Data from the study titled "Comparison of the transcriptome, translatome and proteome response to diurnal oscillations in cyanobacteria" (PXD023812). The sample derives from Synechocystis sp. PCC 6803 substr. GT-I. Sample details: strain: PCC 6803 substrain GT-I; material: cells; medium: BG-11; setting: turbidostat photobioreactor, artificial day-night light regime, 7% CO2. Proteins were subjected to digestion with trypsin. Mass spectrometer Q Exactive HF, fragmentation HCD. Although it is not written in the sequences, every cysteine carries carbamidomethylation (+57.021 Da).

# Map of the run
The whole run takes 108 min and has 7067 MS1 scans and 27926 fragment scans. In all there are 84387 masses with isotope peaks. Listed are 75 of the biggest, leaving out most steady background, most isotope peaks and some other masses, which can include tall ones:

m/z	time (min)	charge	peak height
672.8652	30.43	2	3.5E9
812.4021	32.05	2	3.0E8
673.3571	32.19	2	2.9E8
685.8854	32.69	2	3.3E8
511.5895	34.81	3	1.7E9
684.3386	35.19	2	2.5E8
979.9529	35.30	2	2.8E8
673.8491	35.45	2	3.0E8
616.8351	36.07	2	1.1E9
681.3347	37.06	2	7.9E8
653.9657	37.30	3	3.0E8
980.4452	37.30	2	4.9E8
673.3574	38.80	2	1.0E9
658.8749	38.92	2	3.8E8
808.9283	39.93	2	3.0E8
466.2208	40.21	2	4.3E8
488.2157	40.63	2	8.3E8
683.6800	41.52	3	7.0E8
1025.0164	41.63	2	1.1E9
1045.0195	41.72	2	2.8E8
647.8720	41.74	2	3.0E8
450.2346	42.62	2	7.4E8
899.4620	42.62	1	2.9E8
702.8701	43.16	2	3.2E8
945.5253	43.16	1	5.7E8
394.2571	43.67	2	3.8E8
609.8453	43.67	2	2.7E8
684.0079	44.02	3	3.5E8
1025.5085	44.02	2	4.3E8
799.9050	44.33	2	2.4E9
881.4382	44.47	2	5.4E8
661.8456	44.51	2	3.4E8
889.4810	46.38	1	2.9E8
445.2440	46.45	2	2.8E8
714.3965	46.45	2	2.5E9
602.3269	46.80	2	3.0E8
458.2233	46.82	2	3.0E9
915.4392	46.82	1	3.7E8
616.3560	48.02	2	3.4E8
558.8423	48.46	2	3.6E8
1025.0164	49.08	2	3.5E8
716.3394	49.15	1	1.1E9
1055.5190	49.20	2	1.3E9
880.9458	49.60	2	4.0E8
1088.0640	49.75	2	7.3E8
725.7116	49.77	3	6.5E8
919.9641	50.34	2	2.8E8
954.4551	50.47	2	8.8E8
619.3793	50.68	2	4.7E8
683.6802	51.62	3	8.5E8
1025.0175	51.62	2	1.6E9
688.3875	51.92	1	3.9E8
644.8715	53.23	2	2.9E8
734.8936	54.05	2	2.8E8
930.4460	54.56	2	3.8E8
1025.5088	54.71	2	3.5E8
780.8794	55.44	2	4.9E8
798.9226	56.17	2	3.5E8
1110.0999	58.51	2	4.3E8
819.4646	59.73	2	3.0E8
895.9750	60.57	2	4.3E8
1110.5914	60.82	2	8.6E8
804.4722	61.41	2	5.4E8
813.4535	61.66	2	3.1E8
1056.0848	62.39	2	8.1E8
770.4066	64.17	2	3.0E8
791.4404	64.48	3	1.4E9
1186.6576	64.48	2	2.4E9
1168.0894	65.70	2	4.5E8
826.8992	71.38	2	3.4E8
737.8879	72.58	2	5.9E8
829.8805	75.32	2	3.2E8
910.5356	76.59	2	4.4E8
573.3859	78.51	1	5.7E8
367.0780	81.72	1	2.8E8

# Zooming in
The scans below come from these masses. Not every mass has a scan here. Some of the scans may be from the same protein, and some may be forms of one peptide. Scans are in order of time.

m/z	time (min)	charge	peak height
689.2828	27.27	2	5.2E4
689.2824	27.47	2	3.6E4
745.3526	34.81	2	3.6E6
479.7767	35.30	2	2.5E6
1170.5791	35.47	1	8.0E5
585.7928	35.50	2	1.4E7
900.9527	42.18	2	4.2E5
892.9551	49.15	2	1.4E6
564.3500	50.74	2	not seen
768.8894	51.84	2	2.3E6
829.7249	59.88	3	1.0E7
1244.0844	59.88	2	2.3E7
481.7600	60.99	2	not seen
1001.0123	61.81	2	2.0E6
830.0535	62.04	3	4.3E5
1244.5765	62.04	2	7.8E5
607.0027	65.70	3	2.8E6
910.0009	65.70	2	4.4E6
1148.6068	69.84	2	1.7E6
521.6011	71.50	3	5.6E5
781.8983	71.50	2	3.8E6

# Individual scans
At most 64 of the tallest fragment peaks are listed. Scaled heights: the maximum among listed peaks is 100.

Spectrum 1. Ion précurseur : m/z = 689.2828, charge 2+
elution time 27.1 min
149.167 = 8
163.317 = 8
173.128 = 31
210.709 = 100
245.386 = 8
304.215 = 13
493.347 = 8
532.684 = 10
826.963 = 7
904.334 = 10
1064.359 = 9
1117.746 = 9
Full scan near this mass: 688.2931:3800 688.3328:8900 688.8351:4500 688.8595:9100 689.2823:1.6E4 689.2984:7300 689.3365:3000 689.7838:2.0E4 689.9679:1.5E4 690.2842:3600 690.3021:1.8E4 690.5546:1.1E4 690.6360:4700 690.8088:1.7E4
Peptide: TVICCDYGM[Oxidation]SR (confidence 0.60)
Source protein: Slr1617 protein (slr1617, P72895), if the peptide is right
Peak annotations:
149.167 = 8 "n/a"
163.317 = 8 "n/a"
173.128 = 31 "a_2"
210.709 = 100 "n/a"
245.386 = 8 "n/a"
304.215 = 13 "n/a"
493.347 = 8 "n/a"
532.684 = 10 "y_8²⁺"
826.963 = 7 "n/a"
904.334 = 10 "y_7"
1064.359 = 9 "y_8"
1117.746 = 9 "n/a"

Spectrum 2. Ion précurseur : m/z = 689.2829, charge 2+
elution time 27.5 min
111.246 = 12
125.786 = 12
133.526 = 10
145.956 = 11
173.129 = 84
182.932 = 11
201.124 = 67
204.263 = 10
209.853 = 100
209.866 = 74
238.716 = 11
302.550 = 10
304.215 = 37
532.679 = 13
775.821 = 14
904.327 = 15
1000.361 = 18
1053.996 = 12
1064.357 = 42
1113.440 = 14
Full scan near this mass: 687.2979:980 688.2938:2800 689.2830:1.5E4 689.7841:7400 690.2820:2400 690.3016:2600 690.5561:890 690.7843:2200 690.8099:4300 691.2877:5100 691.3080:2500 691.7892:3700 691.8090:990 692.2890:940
Peptide: TVICCDYGM[Oxidation]SR (confidence 0.90)
Source protein: Slr1617 protein (slr1617, P72895)
Peak annotations:
111.246 = 12 "n/a"
125.786 = 12 "n/a"
133.526 = 10 "n/a"
145.956 = 11 "n/a"
173.129 = 84 "a_2"
182.932 = 11 "n/a"
201.124 = 67 "b_2"
204.263 = 10 "n/a"
209.853 = 100 "n/a"
209.866 = 74 "n/a"
238.716 = 11 "n/a"
302.550 = 10 "n/a"
304.215 = 37 "n/a"
532.679 = 13 "y_8²⁺"
775.821 = 14 "n/a"
904.327 = 15 "y_7"
1000.361 = 18 "y_8-CH4SO"
1053.996 = 12 "n/a"
1064.357 = 42 "y_8"
1113.440 = 14 "y_9-CH4SO"

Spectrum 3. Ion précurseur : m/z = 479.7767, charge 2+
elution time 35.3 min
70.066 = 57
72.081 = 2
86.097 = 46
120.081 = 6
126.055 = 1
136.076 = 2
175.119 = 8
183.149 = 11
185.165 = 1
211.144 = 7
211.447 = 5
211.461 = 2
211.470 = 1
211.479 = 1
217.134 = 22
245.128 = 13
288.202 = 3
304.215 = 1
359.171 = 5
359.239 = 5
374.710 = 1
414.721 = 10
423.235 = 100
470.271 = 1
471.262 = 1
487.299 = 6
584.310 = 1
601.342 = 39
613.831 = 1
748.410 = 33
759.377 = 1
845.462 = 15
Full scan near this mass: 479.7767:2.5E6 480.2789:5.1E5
Peptide: IPFNQALR (confidence 0.99)
Source protein: Slr1617 protein (slr1617, P72895)
Peak annotations:
70.066 = 57 "immonium P"
72.081 = 2 "n/a"
86.097 = 46 "immonium L/I"
120.081 = 6 "immonium F"
126.055 = 1 "n/a"
136.076 = 2 "n/a"
175.119 = 8 "y_1"
183.149 = 11 "a_2"
185.165 = 1 "n/a"
211.144 = 7 "b_2"
211.447 = 5 "n/a"
211.461 = 2 "n/a"
211.470 = 1 "n/a"
211.479 = 1 "n/a"
217.134 = 22 "int PF-CO"
245.128 = 13 "int PF"
288.202 = 3 "y_2"
304.215 = 1 "n/a"
359.171 = 5 "int PFN"
359.239 = 5 "y_3"
374.710 = 1 "y_6²⁺"
414.721 = 10 "y_7-NH3²⁺"
423.235 = 100 "y_7²⁺"
470.271 = 1 "y_4-NH3"
471.262 = 1 "prec-NH3²⁺"
487.299 = 6 "y_4"
584.310 = 1 "y_5-NH3"
601.342 = 39 "y_5"
613.831 = 1 "n/a"
748.410 = 33 "y_6"
759.377 = 1 "n/a"
845.462 = 15 "y_7"

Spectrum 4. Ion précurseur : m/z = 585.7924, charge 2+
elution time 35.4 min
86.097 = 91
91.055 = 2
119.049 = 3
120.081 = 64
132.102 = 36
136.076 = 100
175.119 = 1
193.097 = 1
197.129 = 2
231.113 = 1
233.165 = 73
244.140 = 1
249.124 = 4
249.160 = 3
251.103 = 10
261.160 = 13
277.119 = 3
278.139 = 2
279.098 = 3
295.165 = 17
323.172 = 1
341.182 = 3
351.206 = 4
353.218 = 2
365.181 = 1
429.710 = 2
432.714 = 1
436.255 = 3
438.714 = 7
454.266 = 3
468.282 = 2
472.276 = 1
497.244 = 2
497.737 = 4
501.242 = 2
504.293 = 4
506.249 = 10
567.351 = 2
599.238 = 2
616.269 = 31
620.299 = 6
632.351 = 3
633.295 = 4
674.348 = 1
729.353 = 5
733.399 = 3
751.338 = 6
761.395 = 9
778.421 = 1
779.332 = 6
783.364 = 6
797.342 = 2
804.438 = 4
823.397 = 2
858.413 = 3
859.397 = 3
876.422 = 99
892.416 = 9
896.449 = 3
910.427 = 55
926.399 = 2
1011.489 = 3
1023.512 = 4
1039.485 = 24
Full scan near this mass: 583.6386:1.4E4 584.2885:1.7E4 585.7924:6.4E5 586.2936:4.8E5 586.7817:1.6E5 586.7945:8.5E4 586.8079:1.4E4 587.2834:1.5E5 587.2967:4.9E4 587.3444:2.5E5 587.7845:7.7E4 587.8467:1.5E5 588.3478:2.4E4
Peptide: FISRQEDYI (confidence 0.99)
Source protein: Large ribosomal subunit protein uL16 (rplP, P73313)
Peak annotations:
86.097 = 91 "immonium L/I"
91.055 = 2 "n/a"
119.049 = 3 "n/a"
120.081 = 64 "immonium F"
132.102 = 36 "y_1"
136.076 = 100 "immonium Y"
175.119 = 1 "n/a"
193.097 = 1 "n/a"
197.129 = 2 "n/a"
231.113 = 1 "n/a"
233.165 = 73 "a_2"
244.140 = 1 "b_4-NH3²⁺"
249.124 = 4 "n/a"
249.160 = 3 "n/a"
251.103 = 10 "int DY-CO"
261.160 = 13 "b_2"
277.119 = 3 "n/a"
278.139 = 2 "n/a"
279.098 = 3 "int DY"
295.165 = 17 "y_2"
323.172 = 1 "n/a"
341.182 = 3 "n/a"
351.206 = 4 "n/a"
353.218 = 2 "n/a"
365.181 = 1 "n/a"
429.710 = 2 "b_7-H2O²⁺"
432.714 = 1 "n/a"
436.255 = 3 "n/a"
438.714 = 7 "b_7²⁺"
454.266 = 3 "n/a"
468.282 = 2 "n/a"
472.276 = 1 "n/a"
497.244 = 2 "n/a"
497.737 = 4 "n/a"
501.242 = 2 "int SRQE"
504.293 = 4 "b_4"
506.249 = 10 "n/a"
567.351 = 2 "n/a"
599.238 = 2 "n/a"
616.269 = 31 "n/a"
620.299 = 6 "n/a"
632.351 = 3 "b_5"
633.295 = 4 "n/a"
674.348 = 1 "n/a"
729.353 = 5 "n/a"
733.399 = 3 "a_6"
751.338 = 6 "n/a"
761.395 = 9 "b_6"
778.421 = 1 "n/a"
779.332 = 6 "n/a"
783.364 = 6 "n/a"
797.342 = 2 "n/a"
804.438 = 4 "n/a"
823.397 = 2 "y_6"
858.413 = 3 "b_7-H2O"
859.397 = 3 "b_7-NH3"
876.422 = 99 "b_7"
892.416 = 9 "y_7-H2O"
896.449 = 3 "n/a"
910.427 = 55 "y_7"
926.399 = 2 "n/a"
1011.489 = 3 "a_8"
1023.512 = 4 "y_8"
1039.485 = 24 "b_8"

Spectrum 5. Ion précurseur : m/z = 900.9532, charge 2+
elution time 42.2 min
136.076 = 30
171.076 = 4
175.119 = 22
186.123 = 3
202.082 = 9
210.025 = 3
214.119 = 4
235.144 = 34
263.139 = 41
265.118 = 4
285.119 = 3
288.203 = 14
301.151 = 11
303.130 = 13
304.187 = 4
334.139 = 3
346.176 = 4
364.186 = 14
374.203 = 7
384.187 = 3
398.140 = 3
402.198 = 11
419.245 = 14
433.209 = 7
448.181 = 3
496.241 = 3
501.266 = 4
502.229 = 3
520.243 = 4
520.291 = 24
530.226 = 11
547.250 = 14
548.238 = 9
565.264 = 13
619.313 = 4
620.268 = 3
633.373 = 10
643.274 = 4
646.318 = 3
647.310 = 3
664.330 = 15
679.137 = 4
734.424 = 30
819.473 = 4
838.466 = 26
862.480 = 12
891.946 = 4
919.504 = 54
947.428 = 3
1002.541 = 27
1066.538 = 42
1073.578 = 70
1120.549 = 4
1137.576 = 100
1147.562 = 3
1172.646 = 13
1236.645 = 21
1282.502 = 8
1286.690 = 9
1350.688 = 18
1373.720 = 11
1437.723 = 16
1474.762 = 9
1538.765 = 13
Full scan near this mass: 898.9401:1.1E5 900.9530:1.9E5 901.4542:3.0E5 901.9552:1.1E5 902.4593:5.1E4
Peptide: VYTSNVAM[Oxidation]GQTLTMLR (confidence 0.99)
Source protein: Slr1617 protein (slr1617, P72895)
Peak annotations:
136.076 = 30 "immonium Y"
171.076 = 4 "n/a"
175.119 = 22 "y_1"
186.123 = 3 "int NV-CO"
202.082 = 9 "int SN"
210.025 = 3 "n/a"
214.119 = 4 "int NV"
235.144 = 34 "a_2"
263.139 = 41 "b_2"
265.118 = 4 "int YT"
285.119 = 3 "int TSN-H2O"
288.203 = 14 "y_2"
301.151 = 11 "int SNV"
303.130 = 13 "int TSN"
304.187 = 4 "n/a"
334.139 = 3 "n/a"
346.176 = 4 "b_3-H2O"
364.186 = 14 "b_3"
374.203 = 7 "n/a"
384.187 = 3 "n/a"
398.140 = 3 "n/a"
402.198 = 11 "int TSNV"
419.245 = 14 "y_3"
433.209 = 7 "b_4-H2O"
448.181 = 3 "n/a"
496.241 = 3 "n/a"
501.266 = 4 "n/a"
502.229 = 3 "n/a"
520.243 = 4 "n/a"
520.291 = 24 "y_4"
530.226 = 11 "n/a"
547.250 = 14 "b_5-H2O"
548.238 = 9 "b_5-NH3"
565.264 = 13 "b_5"
619.313 = 4 "n/a"
620.268 = 3 "n/a"
633.373 = 10 "y_5"
643.274 = 4 "n/a"
646.318 = 3 "b_6-H2O"
647.310 = 3 "b_6-NH3"
664.330 = 15 "b_6"
679.137 = 4 "n/a"
734.424 = 30 "y_6"
819.473 = 4 "n/a"
838.466 = 26 "n/a"
862.480 = 12 "y_7"
891.946 = 4 "prec-H2O²⁺"
919.504 = 54 "y_8"
947.428 = 3 "n/a"
1002.541 = 27 "y_9-CH4SO"
1066.538 = 42 "y_9"
1073.578 = 70 "y_10-CH4SO"
1120.549 = 4 "y_10-NH3"
1137.576 = 100 "y_10"
1147.562 = 3 "n/a"
1172.646 = 13 "y_11-CH4SO"
1236.645 = 21 "y_11"
1282.502 = 8 "n/a"
1286.690 = 9 "y_12-CH4SO"
1350.688 = 18 "y_12"
1373.720 = 11 "y_13-CH4SO"
1437.723 = 16 "y_13"
1474.762 = 9 "y_14-CH4SO"
1538.765 = 13 "y_14"

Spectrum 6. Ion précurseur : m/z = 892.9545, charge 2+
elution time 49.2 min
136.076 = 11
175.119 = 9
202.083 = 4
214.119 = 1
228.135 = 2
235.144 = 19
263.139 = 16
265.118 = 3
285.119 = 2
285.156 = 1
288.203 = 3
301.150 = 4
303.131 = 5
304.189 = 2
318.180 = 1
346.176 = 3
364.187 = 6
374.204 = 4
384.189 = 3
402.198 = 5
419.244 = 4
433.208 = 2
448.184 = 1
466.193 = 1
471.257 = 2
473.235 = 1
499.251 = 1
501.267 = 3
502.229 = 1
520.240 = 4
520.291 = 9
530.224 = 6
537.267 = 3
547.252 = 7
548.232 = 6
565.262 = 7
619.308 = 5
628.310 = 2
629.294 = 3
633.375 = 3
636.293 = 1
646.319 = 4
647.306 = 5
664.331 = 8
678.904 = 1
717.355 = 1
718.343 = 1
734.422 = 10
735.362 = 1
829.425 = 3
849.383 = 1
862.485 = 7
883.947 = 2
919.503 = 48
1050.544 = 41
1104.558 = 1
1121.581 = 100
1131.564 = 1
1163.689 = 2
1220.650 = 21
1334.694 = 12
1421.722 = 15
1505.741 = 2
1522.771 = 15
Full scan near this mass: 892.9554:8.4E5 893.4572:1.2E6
Compared with scan 5, this peptide measures about 16.00 Da lighter. Shared peaks include that scan's y_1, y_2, y_3, y_4, y_5, y_6, y_7 and y_8. Shifted by that mass: that scan's y_9 to 1050.544, y_10 to 1121.581, y_11 to 1220.650, y_12 to 1334.694, y_13 to 1421.722.
Peptide: VYTSNVAMGQTLTMLR (confidence 0.99)
Source protein: Slr1617 protein (slr1617, P72895)
Peak annotations:
136.076 = 11 "immonium Y"
175.119 = 9 "y_1"
202.083 = 4 "int SN"
214.119 = 1 "int NV"
228.135 = 2 "n/a"
235.144 = 19 "a_2"
263.139 = 16 "b_2"
265.118 = 3 "int YT"
285.119 = 2 "int TSN-H2O"
285.156 = 1 "int NVA"
288.203 = 3 "y_2"
301.150 = 4 "int SNV"
303.131 = 5 "int TSN"
304.189 = 2 "n/a"
318.180 = 1 "n/a"
346.176 = 3 "b_3-H2O"
364.187 = 6 "b_3"
374.204 = 4 "n/a"
384.189 = 3 "n/a"
402.198 = 5 "int TSNV"
419.244 = 4 "y_3"
433.208 = 2 "b_4-H2O"
448.184 = 1 "n/a"
466.193 = 1 "int YTSN"
471.257 = 2 "n/a"
473.235 = 1 "n/a"
499.251 = 1 "n/a"
501.267 = 3 "n/a"
502.229 = 1 "n/a"
520.240 = 4 "n/a"
520.291 = 9 "y_4"
530.224 = 6 "n/a"
537.267 = 3 "a_5"
547.252 = 7 "b_5-H2O"
548.232 = 6 "b_5-NH3"
565.262 = 7 "b_5"
619.308 = 5 "n/a"
628.310 = 2 "n/a"
629.294 = 3 "n/a"
633.375 = 3 "y_5"
636.293 = 1 "n/a"
646.319 = 4 "b_6-H2O"
647.306 = 5 "b_6-NH3"
664.331 = 8 "b_6"
678.904 = 1 "n/a"
717.355 = 1 "b_7-H2O"
718.343 = 1 "b_7-NH3"
734.422 = 10 "y_6"
735.362 = 1 "b_7"
829.425 = 3 "n/a"
849.383 = 1 "b_8-NH3"
862.485 = 7 "y_7"
883.947 = 2 "prec-H2O²⁺"
919.503 = 48 "y_8"
1050.544 = 41 "y_9"
1104.558 = 1 "y_10-NH3"
1121.581 = 100 "y_10"
1131.564 = 1 "n/a"
1163.689 = 2 "n/a"
1220.650 = 21 "y_11"
1334.694 = 12 "y_12"
1421.722 = 15 "y_13"
1505.741 = 2 "y_14-NH3"
1522.771 = 15 "y_14"

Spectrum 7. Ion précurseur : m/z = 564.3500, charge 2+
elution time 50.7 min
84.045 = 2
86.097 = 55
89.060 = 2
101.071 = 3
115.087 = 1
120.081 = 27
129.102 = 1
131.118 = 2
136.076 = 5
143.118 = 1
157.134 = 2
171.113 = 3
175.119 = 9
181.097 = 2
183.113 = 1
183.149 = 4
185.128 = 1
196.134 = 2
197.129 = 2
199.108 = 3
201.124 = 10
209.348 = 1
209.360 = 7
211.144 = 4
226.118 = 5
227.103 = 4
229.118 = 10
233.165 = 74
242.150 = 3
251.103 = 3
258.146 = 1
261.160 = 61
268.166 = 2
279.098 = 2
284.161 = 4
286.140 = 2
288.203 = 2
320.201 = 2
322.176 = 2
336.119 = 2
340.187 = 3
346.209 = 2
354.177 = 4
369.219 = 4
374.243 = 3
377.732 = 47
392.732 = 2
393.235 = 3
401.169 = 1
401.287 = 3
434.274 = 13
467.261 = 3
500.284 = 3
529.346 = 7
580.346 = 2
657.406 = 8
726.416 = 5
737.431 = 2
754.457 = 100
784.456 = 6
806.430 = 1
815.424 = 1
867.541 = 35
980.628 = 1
Peptide: FILPQQIIR (confidence 0.99)
Source protein: Biotin synthase (bioB, P73538)
Peak annotations:
84.045 = 2 "immonium Q-NH3"
86.097 = 55 "immonium L/I"
89.060 = 2 "n/a"
101.071 = 3 "immonium Q"
115.087 = 1 "n/a"
120.081 = 27 "immonium F"
129.102 = 1 "n/a"
131.118 = 2 "n/a"
136.076 = 5 "n/a"
143.118 = 1 "n/a"
157.134 = 2 "n/a"
171.113 = 3 "n/a"
175.119 = 9 "y_1"
181.097 = 2 "n/a"
183.113 = 1 "n/a"
183.149 = 4 "int LP-CO"
185.128 = 1 "n/a"
196.134 = 2 "n/a"
197.129 = 2 "n/a"
199.108 = 3 "n/a"
201.124 = 10 "n/a"
209.348 = 1 "n/a"
209.360 = 7 "n/a"
211.144 = 4 "int LP"
226.118 = 5 "int PQ"
227.103 = 4 "n/a"
229.118 = 10 "n/a"
233.165 = 74 "a_2"
242.150 = 3 "int QI"
251.103 = 3 "n/a"
258.146 = 1 "n/a"
261.160 = 61 "b_2"
268.166 = 2 "n/a"
279.098 = 2 "n/a"
284.161 = 4 "n/a"
286.140 = 2 "n/a"
288.203 = 2 "y_2"
320.201 = 2 "n/a"
322.176 = 2 "n/a"
336.119 = 2 "n/a"
340.187 = 3 "n/a"
346.209 = 2 "n/a"
354.177 = 4 "int PQQ"
369.219 = 4 "y_6-NH3²⁺"
374.243 = 3 "b_3"
377.732 = 47 "y_6²⁺"
392.732 = 2 "n/a"
393.235 = 3 "n/a"
401.169 = 1 "n/a"
401.287 = 3 "y_3"
434.274 = 13 "y_7²⁺"
467.261 = 3 "int LPQQ"
500.284 = 3 "n/a"
529.346 = 7 "y_4"
580.346 = 2 "int PQQII"
657.406 = 8 "y_5"
726.416 = 5 "n/a"
737.431 = 2 "y_6-NH3"
754.457 = 100 "y_6"
784.456 = 6 "n/a"
806.430 = 1 "n/a"
815.424 = 1 "n/a"
867.541 = 35 "y_7"
980.628 = 1 "y_8"

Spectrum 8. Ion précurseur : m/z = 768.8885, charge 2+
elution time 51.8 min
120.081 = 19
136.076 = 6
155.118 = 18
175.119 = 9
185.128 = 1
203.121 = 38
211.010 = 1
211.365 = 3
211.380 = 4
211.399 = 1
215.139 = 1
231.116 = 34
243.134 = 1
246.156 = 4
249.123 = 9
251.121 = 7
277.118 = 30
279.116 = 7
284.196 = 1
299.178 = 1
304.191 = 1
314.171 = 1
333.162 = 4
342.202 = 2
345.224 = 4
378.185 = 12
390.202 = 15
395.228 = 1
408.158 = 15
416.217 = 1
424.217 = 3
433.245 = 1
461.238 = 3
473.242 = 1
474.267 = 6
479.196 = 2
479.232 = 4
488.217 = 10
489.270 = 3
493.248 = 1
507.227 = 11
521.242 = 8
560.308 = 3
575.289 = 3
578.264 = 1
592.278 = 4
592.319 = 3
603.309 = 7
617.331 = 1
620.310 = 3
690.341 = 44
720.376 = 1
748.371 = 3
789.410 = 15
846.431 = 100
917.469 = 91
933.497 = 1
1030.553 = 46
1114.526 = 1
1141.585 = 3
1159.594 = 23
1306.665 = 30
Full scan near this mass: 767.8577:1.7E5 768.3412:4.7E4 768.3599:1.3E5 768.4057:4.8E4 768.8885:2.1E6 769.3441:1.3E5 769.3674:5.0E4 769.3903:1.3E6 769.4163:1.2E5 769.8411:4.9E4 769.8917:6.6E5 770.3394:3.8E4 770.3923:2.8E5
Peptide: VMFELAGVSEEVAR (confidence 0.99)
Source protein: Large ribosomal subunit protein uL16 (rplP, P73313)
Peak annotations:
120.081 = 19 "immonium F"
136.076 = 6 "n/a"
155.118 = 18 "n/a"
175.119 = 9 "y_1"
185.128 = 1 "int LA"
203.121 = 38 "a_2"
211.010 = 1 "n/a"
211.365 = 3 "n/a"
211.380 = 4 "n/a"
211.399 = 1 "n/a"
215.139 = 1 "int EL-CO"
231.116 = 34 "b_2"
243.134 = 1 "int EL"
246.156 = 4 "y_2"
249.123 = 9 "int FE-CO"
251.121 = 7 "int MF-CO"
277.118 = 30 "int FE"
279.116 = 7 "int MF"
284.196 = 1 "n/a"
299.178 = 1 "n/a"
304.191 = 1 "n/a"
314.171 = 1 "int ELA"
333.162 = 4 "n/a"
342.202 = 2 "n/a"
345.224 = 4 "y_3"
378.185 = 12 "b_3"
390.202 = 15 "int FEL"
395.228 = 1 "n/a"
408.158 = 15 "int MFE"
416.217 = 1 "n/a"
424.217 = 3 "n/a"
433.245 = 1 "n/a"
461.238 = 3 "int FELA"
473.242 = 1 "n/a"
474.267 = 6 "y_4"
479.196 = 2 "n/a"
479.232 = 4 "a_4"
488.217 = 10 "n/a"
489.270 = 3 "n/a"
493.248 = 1 "n/a"
507.227 = 11 "b_4"
521.242 = 8 "int MFEL"
560.308 = 3 "n/a"
575.289 = 3 "n/a"
578.264 = 1 "n/a"
592.278 = 4 "n/a"
592.319 = 3 "a_5"
603.309 = 7 "y_5"
617.331 = 1 "n/a"
620.310 = 3 "b_5"
690.341 = 44 "y_6"
720.376 = 1 "a_7"
748.371 = 3 "b_7"
789.410 = 15 "y_7"
846.431 = 100 "y_8"
917.469 = 91 "y_9"
933.497 = 1 "n/a"
1030.553 = 46 "y_10"
1114.526 = 1 "n/a"
1141.585 = 3 "y_11-H2O"
1159.594 = 23 "y_11"
1306.665 = 30 "y_12"

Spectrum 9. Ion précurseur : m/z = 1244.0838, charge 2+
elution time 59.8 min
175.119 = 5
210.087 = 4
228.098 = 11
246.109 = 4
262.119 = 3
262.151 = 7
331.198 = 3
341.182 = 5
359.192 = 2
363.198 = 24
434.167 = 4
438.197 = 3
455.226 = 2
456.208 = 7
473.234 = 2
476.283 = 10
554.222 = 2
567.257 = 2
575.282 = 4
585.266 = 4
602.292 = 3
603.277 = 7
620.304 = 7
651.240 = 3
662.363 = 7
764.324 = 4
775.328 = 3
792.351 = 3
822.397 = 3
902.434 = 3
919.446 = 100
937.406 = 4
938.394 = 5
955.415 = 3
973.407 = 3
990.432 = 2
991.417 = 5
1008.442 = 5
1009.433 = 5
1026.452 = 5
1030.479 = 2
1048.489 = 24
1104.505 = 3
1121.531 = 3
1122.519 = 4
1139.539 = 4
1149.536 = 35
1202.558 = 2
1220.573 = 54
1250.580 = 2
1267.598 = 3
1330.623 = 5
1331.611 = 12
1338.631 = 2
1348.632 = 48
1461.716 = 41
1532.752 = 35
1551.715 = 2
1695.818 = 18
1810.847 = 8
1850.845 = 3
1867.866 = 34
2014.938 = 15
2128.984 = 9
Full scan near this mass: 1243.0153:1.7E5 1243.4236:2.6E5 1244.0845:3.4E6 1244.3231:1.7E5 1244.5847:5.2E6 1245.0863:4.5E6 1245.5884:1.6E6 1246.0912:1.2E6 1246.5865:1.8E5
Peptide: GSTLNFGDYALQATEPCWITSR (confidence 0.99)
Source protein: Large ribosomal subunit protein uL16 (rplP, P73313)
Peak annotations:
175.119 = 5 "y_1"
210.087 = 4 "n/a"
228.098 = 11 "b_3-H2O"
246.109 = 4 "b_3"
262.119 = 3 "int NF"
262.151 = 7 "y_2"
331.198 = 3 "a_4"
341.182 = 5 "b_4-H2O"
359.192 = 2 "b_4"
363.198 = 24 "y_3"
434.167 = 4 "int NFGD"
438.197 = 3 "n/a"
455.226 = 2 "b_5-H2O"
456.208 = 7 "b_5-NH3"
473.234 = 2 "b_5"
476.283 = 10 "y_4"
554.222 = 2 "n/a"
567.257 = 2 "n/a"
575.282 = 4 "n/a"
585.266 = 4 "n/a"
602.292 = 3 "b_6-H2O"
603.277 = 7 "b_6-NH3"
620.304 = 7 "b_6"
651.240 = 3 "n/a"
662.363 = 7 "y_5"
764.324 = 4 "n/a"
775.328 = 3 "b_8-NH3"
792.351 = 3 "b_8"
822.397 = 3 "y_6"
902.434 = 3 "n/a"
919.446 = 100 "y_7"
937.406 = 4 "b_9-H2O"
938.394 = 5 "b_9-NH3"
955.415 = 3 "b_9"
973.407 = 3 "n/a"
990.432 = 2 "n/a"
991.417 = 5 "n/a"
1008.442 = 5 "b_10-H2O"
1009.433 = 5 "b_10-NH3"
1026.452 = 5 "b_10"
1030.479 = 2 "y_8-H2O"
1048.489 = 24 "y_8"
1104.505 = 3 "n/a"
1121.531 = 3 "y_19²⁺"
1122.519 = 4 "b_11-NH3"
1139.539 = 4 "b_11"
1149.536 = 35 "y_9"
1202.558 = 2 "y_10-H2O"
1220.573 = 54 "y_10"
1250.580 = 2 "b_12-NH3"
1267.598 = 3 "b_12"
1330.623 = 5 "y_11-H2O"
1331.611 = 12 "y_11-NH3"
1338.631 = 2 "b_13"
1348.632 = 48 "y_11"
1461.716 = 41 "y_12"
1532.752 = 35 "y_13"
1551.715 = 2 "n/a"
1695.818 = 18 "y_14"
1810.847 = 8 "y_15"
1850.845 = 3 "y_16-NH3"
1867.866 = 34 "y_16"
2014.938 = 15 "y_17"
2128.984 = 9 "y_18"

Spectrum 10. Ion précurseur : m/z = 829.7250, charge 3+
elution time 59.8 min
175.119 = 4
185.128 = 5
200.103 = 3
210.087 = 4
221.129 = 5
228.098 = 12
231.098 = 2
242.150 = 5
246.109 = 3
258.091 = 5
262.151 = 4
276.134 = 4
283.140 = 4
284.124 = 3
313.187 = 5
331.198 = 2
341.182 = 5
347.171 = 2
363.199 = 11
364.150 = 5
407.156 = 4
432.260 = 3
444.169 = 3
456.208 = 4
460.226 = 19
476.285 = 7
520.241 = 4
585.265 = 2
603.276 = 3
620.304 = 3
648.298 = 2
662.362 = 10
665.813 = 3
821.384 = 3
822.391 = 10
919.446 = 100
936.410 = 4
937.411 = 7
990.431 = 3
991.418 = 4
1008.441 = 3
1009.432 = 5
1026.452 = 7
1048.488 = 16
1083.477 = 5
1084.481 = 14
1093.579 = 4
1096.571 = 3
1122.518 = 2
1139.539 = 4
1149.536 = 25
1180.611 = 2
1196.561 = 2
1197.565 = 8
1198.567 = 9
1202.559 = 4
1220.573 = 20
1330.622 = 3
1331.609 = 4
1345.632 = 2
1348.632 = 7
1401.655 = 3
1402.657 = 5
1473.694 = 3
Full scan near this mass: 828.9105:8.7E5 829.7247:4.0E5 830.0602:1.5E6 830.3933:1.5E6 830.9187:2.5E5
Same neutral mass as scan 9, at another charge and at about the same time. Shared peaks include scan 9's y_4, y_5, y_6, y_7, y_8, y_9, y_10 and y_11.
Peptide: GSTLNFGDYALQATEPCWITSR (confidence 0.99)
Source protein: Large ribosomal subunit protein uL16 (rplP, P73313)
Peak annotations:
175.119 = 4 "y_1"
185.128 = 5 "int AL"
200.103 = 3 "int QA"
210.087 = 4 "n/a"
221.129 = 5 "n/a"
228.098 = 12 "b_3-H2O"
231.098 = 2 "int TE"
242.150 = 5 "int LQ"
246.109 = 3 "b_3"
258.091 = 5 "int PC"
262.151 = 4 "y_2"
276.134 = 4 "n/a"
283.140 = 4 "n/a"
284.124 = 3 "n/a"
313.187 = 5 "int ALQ"
331.198 = 2 "n/a"
341.182 = 5 "b_4-H2O"
347.171 = 2 "n/a"
363.199 = 11 "y_3"
364.150 = 5 "n/a"
407.156 = 4 "int GDYA"
432.260 = 3 "n/a"
444.169 = 3 "int PCW"
456.208 = 4 "b_5-NH3"
460.226 = 19 "y_7²⁺"
476.285 = 7 "y_4"
520.241 = 4 "n/a"
585.265 = 2 "n/a"
603.276 = 3 "b_6-NH3"
620.304 = 3 "b_6"
648.298 = 2 "n/a"
662.362 = 10 "y_5"
665.813 = 3 "y_11-H2O²⁺"
821.384 = 3 "n/a"
822.391 = 10 "y_6"
919.446 = 100 "y_7"
936.410 = 4 "n/a"
937.411 = 7 "b_9-H2O"
990.431 = 3 "n/a"
991.418 = 4 "n/a"
1008.441 = 3 "b_10-H2O"
1009.432 = 5 "b_10-NH3"
1026.452 = 7 "b_10"
1048.488 = 16 "y_8"
1083.477 = 5 "n/a"
1084.481 = 14 "n/a"
1093.579 = 4 "n/a"
1096.571 = 3 "n/a"
1122.518 = 2 "b_11-NH3"
1139.539 = 4 "b_11"
1149.536 = 25 "y_9"
1180.611 = 2 "n/a"
1196.561 = 2 "n/a"
1197.565 = 8 "n/a"
1198.567 = 9 "n/a"
1202.559 = 4 "y_10-H2O"
1220.573 = 20 "y_10"
1330.622 = 3 "y_11-H2O"
1331.609 = 4 "y_11-NH3"
1345.632 = 2 "n/a"
1348.632 = 7 "y_11"
1401.655 = 3 "n/a"
1402.657 = 5 "n/a"
1473.694 = 3 "n/a"

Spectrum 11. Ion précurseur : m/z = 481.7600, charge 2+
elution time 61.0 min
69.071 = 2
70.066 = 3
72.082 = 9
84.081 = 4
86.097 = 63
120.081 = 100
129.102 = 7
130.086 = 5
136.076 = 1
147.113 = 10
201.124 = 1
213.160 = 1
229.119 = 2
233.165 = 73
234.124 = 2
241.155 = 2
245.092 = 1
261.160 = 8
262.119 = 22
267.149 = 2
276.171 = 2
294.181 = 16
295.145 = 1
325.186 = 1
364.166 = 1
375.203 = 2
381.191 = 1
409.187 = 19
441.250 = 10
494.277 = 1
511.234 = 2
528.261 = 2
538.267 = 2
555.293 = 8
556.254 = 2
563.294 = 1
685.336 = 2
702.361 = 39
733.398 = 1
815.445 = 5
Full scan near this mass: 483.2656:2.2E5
Peptide: FIFNFFK (confidence 0.99)
Source protein: Slr1617 protein (slr1617, P72895)
Peak annotations:
69.071 = 2 "n/a"
70.066 = 3 "n/a"
72.082 = 9 "n/a"
84.081 = 4 "immonium K-NH3"
86.097 = 63 "immonium L/I"
120.081 = 100 "immonium F"
129.102 = 7 "y_1-H2O"
130.086 = 5 "y_1-NH3"
136.076 = 1 "n/a"
147.113 = 10 "y_1"
201.124 = 1 "n/a"
213.160 = 1 "n/a"
229.119 = 2 "n/a"
233.165 = 73 "a_2"
234.124 = 2 "int FN-CO"
241.155 = 2 "n/a"
245.092 = 1 "n/a"
261.160 = 8 "b_2"
262.119 = 22 "int FN"
267.149 = 2 "int FF-CO"
276.171 = 2 "y_2-H2O"
294.181 = 16 "y_2"
295.145 = 1 "int FF"
325.186 = 1 "n/a"
364.166 = 1 "n/a"
375.203 = 2 "int IFN"
381.191 = 1 "n/a"
409.187 = 19 "int FNF"
441.250 = 10 "y_3"
494.277 = 1 "n/a"
511.234 = 2 "n/a"
528.261 = 2 "n/a"
538.267 = 2 "y_4-NH3"
555.293 = 8 "y_4"
556.254 = 2 "int FNFF"
563.294 = 1 "n/a"
685.336 = 2 "y_5-NH3"
702.361 = 39 "y_5"
733.398 = 1 "n/a"
815.445 = 5 "y_6"

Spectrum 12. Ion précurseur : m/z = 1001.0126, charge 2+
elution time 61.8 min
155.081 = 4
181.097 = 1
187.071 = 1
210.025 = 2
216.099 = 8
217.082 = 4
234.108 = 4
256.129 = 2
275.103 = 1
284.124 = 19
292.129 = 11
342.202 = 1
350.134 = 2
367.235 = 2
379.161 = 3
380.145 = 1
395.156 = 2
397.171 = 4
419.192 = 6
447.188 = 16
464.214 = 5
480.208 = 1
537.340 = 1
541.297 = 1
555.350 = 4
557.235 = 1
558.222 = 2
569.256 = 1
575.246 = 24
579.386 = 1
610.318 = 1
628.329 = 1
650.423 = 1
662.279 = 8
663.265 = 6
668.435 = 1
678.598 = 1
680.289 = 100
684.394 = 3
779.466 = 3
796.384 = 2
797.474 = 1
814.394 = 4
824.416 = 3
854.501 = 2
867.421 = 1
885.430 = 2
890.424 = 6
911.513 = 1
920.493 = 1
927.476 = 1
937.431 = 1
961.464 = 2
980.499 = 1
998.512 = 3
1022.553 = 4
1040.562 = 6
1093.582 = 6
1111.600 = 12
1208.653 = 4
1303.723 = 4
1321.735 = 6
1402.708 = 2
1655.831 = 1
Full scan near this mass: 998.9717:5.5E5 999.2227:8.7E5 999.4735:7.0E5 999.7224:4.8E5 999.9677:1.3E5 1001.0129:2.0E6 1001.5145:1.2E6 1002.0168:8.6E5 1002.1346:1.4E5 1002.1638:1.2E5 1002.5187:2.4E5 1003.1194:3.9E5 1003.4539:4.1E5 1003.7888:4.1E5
Peptide: LLASLGLEGGEAPIPGEYQS (confidence 0.99)
Source protein: Biotin synthase (bioB, P73538)
Peak annotations:
155.081 = 4 "int PG"
181.097 = 1 "n/a"
187.071 = 1 "int EG"
210.025 = 2 "n/a"
216.099 = 8 "y_2-H2O"
217.082 = 4 "y_2-NH3"
234.108 = 4 "y_2"
256.129 = 2 "n/a"
275.103 = 1 "n/a"
284.124 = 19 "int PGE"
292.129 = 11 "int YQ"
342.202 = 1 "n/a"
350.134 = 2 "int GEY"
367.235 = 2 "b_4-H2O"
379.161 = 3 "y_3-H2O"
380.145 = 1 "y_3-NH3"
395.156 = 2 "n/a"
397.171 = 4 "y_3"
419.192 = 6 "n/a"
447.188 = 16 "int PGEY"
464.214 = 5 "n/a"
480.208 = 1 "n/a"
537.340 = 1 "b_6-H2O"
541.297 = 1 "n/a"
555.350 = 4 "b_6"
557.235 = 1 "n/a"
558.222 = 2 "n/a"
569.256 = 1 "n/a"
575.246 = 24 "int PGEYQ"
579.386 = 1 "n/a"
610.318 = 1 "n/a"
628.329 = 1 "n/a"
650.423 = 1 "b_7-H2O"
662.279 = 8 "y_6-H2O"
663.265 = 6 "y_6-NH3"
668.435 = 1 "b_7"
678.598 = 1 "n/a"
680.289 = 100 "y_6"
684.394 = 3 "n/a"
779.466 = 3 "b_8-H2O"
796.384 = 2 "n/a"
797.474 = 1 "b_8"
814.394 = 4 "n/a"
824.416 = 3 "n/a"
854.501 = 2 "b_9"
867.421 = 1 "n/a"
885.430 = 2 "n/a"
890.424 = 6 "y_8"
911.513 = 1 "b_10"
920.493 = 1 "n/a"
927.476 = 1 "n/a"
937.431 = 1 "n/a"
961.464 = 2 "y_9"
980.499 = 1 "n/a"
998.512 = 3 "n/a"
1022.553 = 4 "b_11-H2O"
1040.562 = 6 "b_11"
1093.582 = 6 "b_12-H2O"
1111.600 = 12 "b_12"
1208.653 = 4 "b_13"
1303.723 = 4 "b_14-H2O"
1321.735 = 6 "b_14"
1402.708 = 2 "n/a"
1655.831 = 1 "n/a"

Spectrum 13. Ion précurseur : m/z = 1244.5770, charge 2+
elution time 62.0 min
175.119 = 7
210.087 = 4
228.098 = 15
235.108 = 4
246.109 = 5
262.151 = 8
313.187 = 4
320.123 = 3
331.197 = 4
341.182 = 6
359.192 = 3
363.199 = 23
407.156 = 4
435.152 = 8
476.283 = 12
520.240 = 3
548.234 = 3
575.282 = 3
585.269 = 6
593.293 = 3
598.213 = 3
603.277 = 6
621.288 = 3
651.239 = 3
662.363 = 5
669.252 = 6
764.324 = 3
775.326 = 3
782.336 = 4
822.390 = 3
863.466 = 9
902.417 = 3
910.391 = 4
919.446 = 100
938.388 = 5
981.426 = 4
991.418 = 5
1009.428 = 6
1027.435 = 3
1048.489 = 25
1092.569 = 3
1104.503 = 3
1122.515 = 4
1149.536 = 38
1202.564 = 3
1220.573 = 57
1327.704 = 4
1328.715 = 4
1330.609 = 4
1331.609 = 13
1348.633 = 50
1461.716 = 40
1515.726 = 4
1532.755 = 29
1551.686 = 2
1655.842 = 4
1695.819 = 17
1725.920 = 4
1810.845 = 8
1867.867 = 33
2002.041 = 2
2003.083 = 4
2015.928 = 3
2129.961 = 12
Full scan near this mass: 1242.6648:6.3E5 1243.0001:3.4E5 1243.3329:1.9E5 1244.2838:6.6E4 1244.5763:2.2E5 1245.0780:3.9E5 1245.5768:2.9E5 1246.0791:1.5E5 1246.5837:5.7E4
Against scan 10, the neutral mass is about 0.99 Da heavier. The peaks in common include that scan's y_4, y_5, y_6, y_7, y_8, y_9, y_10 and y_11. Moved by the same mass: scan 10's b_6 to 621.288, b_10 to 1027.435.
Peptide: GSTLN[Deamidated]FGDYALQATEPCWITSR (confidence 0.95)
Source protein: Large ribosomal subunit protein uL16 (rplP, P73313)
Peak annotations:
175.119 = 7 "y_1"
210.087 = 4 "n/a"
228.098 = 15 "b_3-H2O"
235.108 = 4 "int YA"
246.109 = 5 "b_3"
262.151 = 8 "y_2"
313.187 = 4 "int ALQ"
320.123 = 3 "int N[Deamidated]FG"
331.197 = 4 "a_4"
341.182 = 6 "b_4-H2O"
359.192 = 3 "b_4"
363.199 = 23 "y_3"
407.156 = 4 "int GDYA"
435.152 = 8 "int N[Deamidated]FGD"
476.283 = 12 "y_4"
520.240 = 3 "n/a"
548.234 = 3 "n/a"
575.282 = 3 "n/a"
585.269 = 6 "n/a"
593.293 = 3 "a_6"
598.213 = 3 "n/a"
603.277 = 6 "b_6-H2O"
621.288 = 3 "b_6"
651.239 = 3 "n/a"
662.363 = 5 "y_5"
669.252 = 6 "n/a"
764.324 = 3 "n/a"
775.326 = 3 "b_8-H2O"
782.336 = 4 "n/a"
822.390 = 3 "y_6"
863.466 = 9 "n/a"
902.417 = 3 "y_7-NH3"
910.391 = 4 "n/a"
919.446 = 100 "y_7"
938.388 = 5 "b_9-H2O"
981.426 = 4 "n/a"
991.418 = 5 "n/a"
1009.428 = 6 "b_10-H2O"
1027.435 = 3 "b_10"
1048.489 = 25 "y_8"
1092.569 = 3 "n/a"
1104.503 = 3 "n/a"
1122.515 = 4 "b_11-H2O"
1149.536 = 38 "y_9"
1202.564 = 3 "y_10-H2O"
1220.573 = 57 "y_10"
1327.704 = 4 "n/a"
1328.715 = 4 "n/a"
1330.609 = 4 "n/a"
1331.609 = 13 "y_11-NH3"
1348.633 = 50 "y_11"
1461.716 = 40 "y_12"
1515.726 = 4 "y_13-NH3"
1532.755 = 29 "y_13"
1551.686 = 2 "b_15-H2O"
1655.842 = 4 "n/a"
1695.819 = 17 "y_14"
1725.920 = 4 "n/a"
1810.845 = 8 "y_15"
1867.867 = 33 "y_16"
2002.041 = 2 "n/a"
2003.083 = 4 "n/a"
2015.928 = 3 "n/a"
2129.961 = 12 "y_18"

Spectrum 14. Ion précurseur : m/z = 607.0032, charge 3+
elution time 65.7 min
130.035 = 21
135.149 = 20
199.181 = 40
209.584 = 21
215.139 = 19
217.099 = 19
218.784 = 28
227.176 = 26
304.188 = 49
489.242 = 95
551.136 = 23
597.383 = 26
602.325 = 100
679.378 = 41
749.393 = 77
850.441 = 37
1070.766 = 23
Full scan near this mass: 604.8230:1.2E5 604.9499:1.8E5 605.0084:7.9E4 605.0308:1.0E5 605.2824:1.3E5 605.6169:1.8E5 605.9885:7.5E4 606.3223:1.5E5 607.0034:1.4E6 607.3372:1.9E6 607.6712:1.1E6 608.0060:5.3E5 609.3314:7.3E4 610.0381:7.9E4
Peptide: LLATLTDLQTFLGQER (confidence 0.90)
Source protein: Ribosomal RNA small subunit methyltransferase I (rsmI, P74038)
Peak annotations:
130.035 = 21 "n/a"
135.149 = 20 "n/a"
199.181 = 40 "a_2"
209.584 = 21 "n/a"
215.139 = 19 "int TL"
217.099 = 19 "n/a"
218.784 = 28 "n/a"
227.176 = 26 "b_2"
304.188 = 49 "n/a"
489.242 = 95 "y_4"
551.136 = 23 "n/a"
597.383 = 26 "n/a"
602.325 = 100 "y_5"
679.378 = 41 "n/a"
749.393 = 77 "y_6"
850.441 = 37 "y_7"
1070.766 = 23 "n/a"

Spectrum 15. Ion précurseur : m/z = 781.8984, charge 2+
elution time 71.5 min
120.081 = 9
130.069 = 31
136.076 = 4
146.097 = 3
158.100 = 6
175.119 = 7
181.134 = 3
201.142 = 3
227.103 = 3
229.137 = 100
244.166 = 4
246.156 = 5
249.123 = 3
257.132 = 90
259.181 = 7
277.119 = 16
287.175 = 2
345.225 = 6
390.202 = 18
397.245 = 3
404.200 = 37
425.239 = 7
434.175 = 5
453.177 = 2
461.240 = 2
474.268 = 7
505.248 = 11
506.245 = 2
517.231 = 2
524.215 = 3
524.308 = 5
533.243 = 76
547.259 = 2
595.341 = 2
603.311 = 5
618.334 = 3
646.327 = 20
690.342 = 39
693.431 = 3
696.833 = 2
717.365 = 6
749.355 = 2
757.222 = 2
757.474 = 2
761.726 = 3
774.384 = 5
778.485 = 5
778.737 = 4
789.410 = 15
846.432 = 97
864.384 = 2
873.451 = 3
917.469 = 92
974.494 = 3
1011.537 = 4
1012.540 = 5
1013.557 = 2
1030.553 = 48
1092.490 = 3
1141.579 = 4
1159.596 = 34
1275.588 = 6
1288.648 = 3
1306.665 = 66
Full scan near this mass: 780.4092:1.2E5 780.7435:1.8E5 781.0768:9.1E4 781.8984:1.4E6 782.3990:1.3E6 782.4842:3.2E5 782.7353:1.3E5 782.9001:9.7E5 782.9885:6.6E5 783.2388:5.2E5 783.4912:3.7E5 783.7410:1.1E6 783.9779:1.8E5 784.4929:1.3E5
Against scan 8, the neutral mass is about 26.02 Da heavier. Shared peaks include that scan's y_5, y_6, y_7, y_8, y_9, y_10, y_11 and y_12. Moved by the same mass: that scan's b_2 to 257.132, b_3 to 404.200, b_4 to 533.243, b_5 to 646.327, b_7 to 774.384.
Peptide: [Delta:H(2)C(2)]-VMFELAGVSEEVAR (confidence 0.90)
Source protein: Large ribosomal subunit protein uL16 (rplP, P73313)
Peak annotations:
120.081 = 9 "immonium F"
130.069 = 31 "n/a"
136.076 = 4 "n/a"
146.097 = 3 "n/a"
158.100 = 6 "n/a"
175.119 = 7 "y_1"
181.134 = 3 "n/a"
201.142 = 3 "n/a"
227.103 = 3 "n/a"
229.137 = 100 "a_2"
244.166 = 4 "n/a"
246.156 = 5 "y_2"
249.123 = 3 "int FE-CO"
257.132 = 90 "b_2"
259.181 = 7 "n/a"
277.119 = 16 "int FE"
287.175 = 2 "n/a"
345.225 = 6 "y_3"
390.202 = 18 "int FEL"
397.245 = 3 "n/a"
404.200 = 37 "b_3"
425.239 = 7 "n/a"
434.175 = 5 "n/a"
453.177 = 2 "n/a"
461.240 = 2 "int FELA"
474.268 = 7 "y_4"
505.248 = 11 "a_4"
506.245 = 2 "n/a"
517.231 = 2 "n/a"
524.215 = 3 "n/a"
524.308 = 5 "n/a"
533.243 = 76 "b_4"
547.259 = 2 "n/a"
595.341 = 2 "n/a"
603.311 = 5 "y_5"
618.334 = 3 "a_5"
646.327 = 20 "b_5"
690.342 = 39 "y_6"
693.431 = 3 "n/a"
696.833 = 2 "n/a"
717.365 = 6 "b_6"
749.355 = 2 "n/a"
757.222 = 2 "n/a"
757.474 = 2 "n/a"
761.726 = 3 "n/a"
774.384 = 5 "b_7"
778.485 = 5 "n/a"
778.737 = 4 "n/a"
789.410 = 15 "y_7"
846.432 = 97 "y_8"
864.384 = 2 "n/a"
873.451 = 3 "b_8"
917.469 = 92 "y_9"
974.494 = 3 "n/a"
1011.537 = 4 "n/a"
1012.540 = 5 "y_10-H2O"
1013.557 = 2 "n/a"
1030.553 = 48 "y_10"
1092.490 = 3 "n/a"
1141.579 = 4 "y_11-H2O"
1159.596 = 34 "y_11"
1275.588 = 6 "n/a"
1288.648 = 3 "y_12-H2O"
1306.665 = 66 "y_12"

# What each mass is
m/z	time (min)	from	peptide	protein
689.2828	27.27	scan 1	TVICCDYGM[Oxidation]SR (uncertain)	Slr1617 protein (P72895), if the peptide is right
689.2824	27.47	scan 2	TVICCDYGM[Oxidation]SR	Slr1617 protein (P72895)
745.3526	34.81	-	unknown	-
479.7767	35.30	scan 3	IPFNQALR	Slr1617 protein (P72895)
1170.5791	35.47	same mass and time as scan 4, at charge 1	FISRQEDYI	rplP
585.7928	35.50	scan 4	FISRQEDYI	rplP
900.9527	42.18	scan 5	VYTSNVAM[Oxidation]GQTLTMLR	Slr1617 protein (P72895)
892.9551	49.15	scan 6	VYTSNVAMGQTLTMLR	Slr1617 protein (P72895)
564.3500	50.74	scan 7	FILPQQIIR	bioB
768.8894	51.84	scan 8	VMFELAGVSEEVAR	rplP
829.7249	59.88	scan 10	GSTLNFGDYALQATEPCWITSR	rplP
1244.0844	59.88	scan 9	GSTLNFGDYALQATEPCWITSR	rplP
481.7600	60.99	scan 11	FIFNFFK	Slr1617 protein (P72895)
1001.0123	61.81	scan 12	LLASLGLEGGEAPIPGEYQS	bioB
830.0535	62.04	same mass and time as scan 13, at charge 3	GSTLN[Deamidated]FGDYALQATEPCWITSR	rplP
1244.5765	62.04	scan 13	GSTLN[Deamidated]FGDYALQATEPCWITSR	rplP
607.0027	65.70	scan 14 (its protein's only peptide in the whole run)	LLATLTDLQTFLGQER	rsmI (rests on one peptide)
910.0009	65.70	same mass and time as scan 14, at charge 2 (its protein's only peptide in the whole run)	LLATLTDLQTFLGQER	rsmI (rests on one peptide)
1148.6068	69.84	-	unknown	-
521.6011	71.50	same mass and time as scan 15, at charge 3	[Delta:H(2)C(2)]-VMFELAGVSEEVAR	rplP
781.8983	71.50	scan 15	[Delta:H(2)C(2)]-VMFELAGVSEEVAR	rplP

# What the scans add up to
- Scans 2, 3, 5, 6 and 11: 4 peptides of Slr1617 protein (slr1617, P72895). These scans cover residues 60-70, 85-92, 191-206 and 289-295 of its 411 residues. Scan 1 may belong here too.
- Scans 4, 8, 9, 10, 13 and 15: 3 peptides of Large ribosomal subunit protein uL16 (rplP, P73313). These scans cover residues 24-45, 102-115 and 131-139 of its 139 residues.
- Scans 7 and 12: 2 peptides of Biotin synthase (bioB, P73538). These scans cover residues 292-300 and 343-362 of its 362 residues.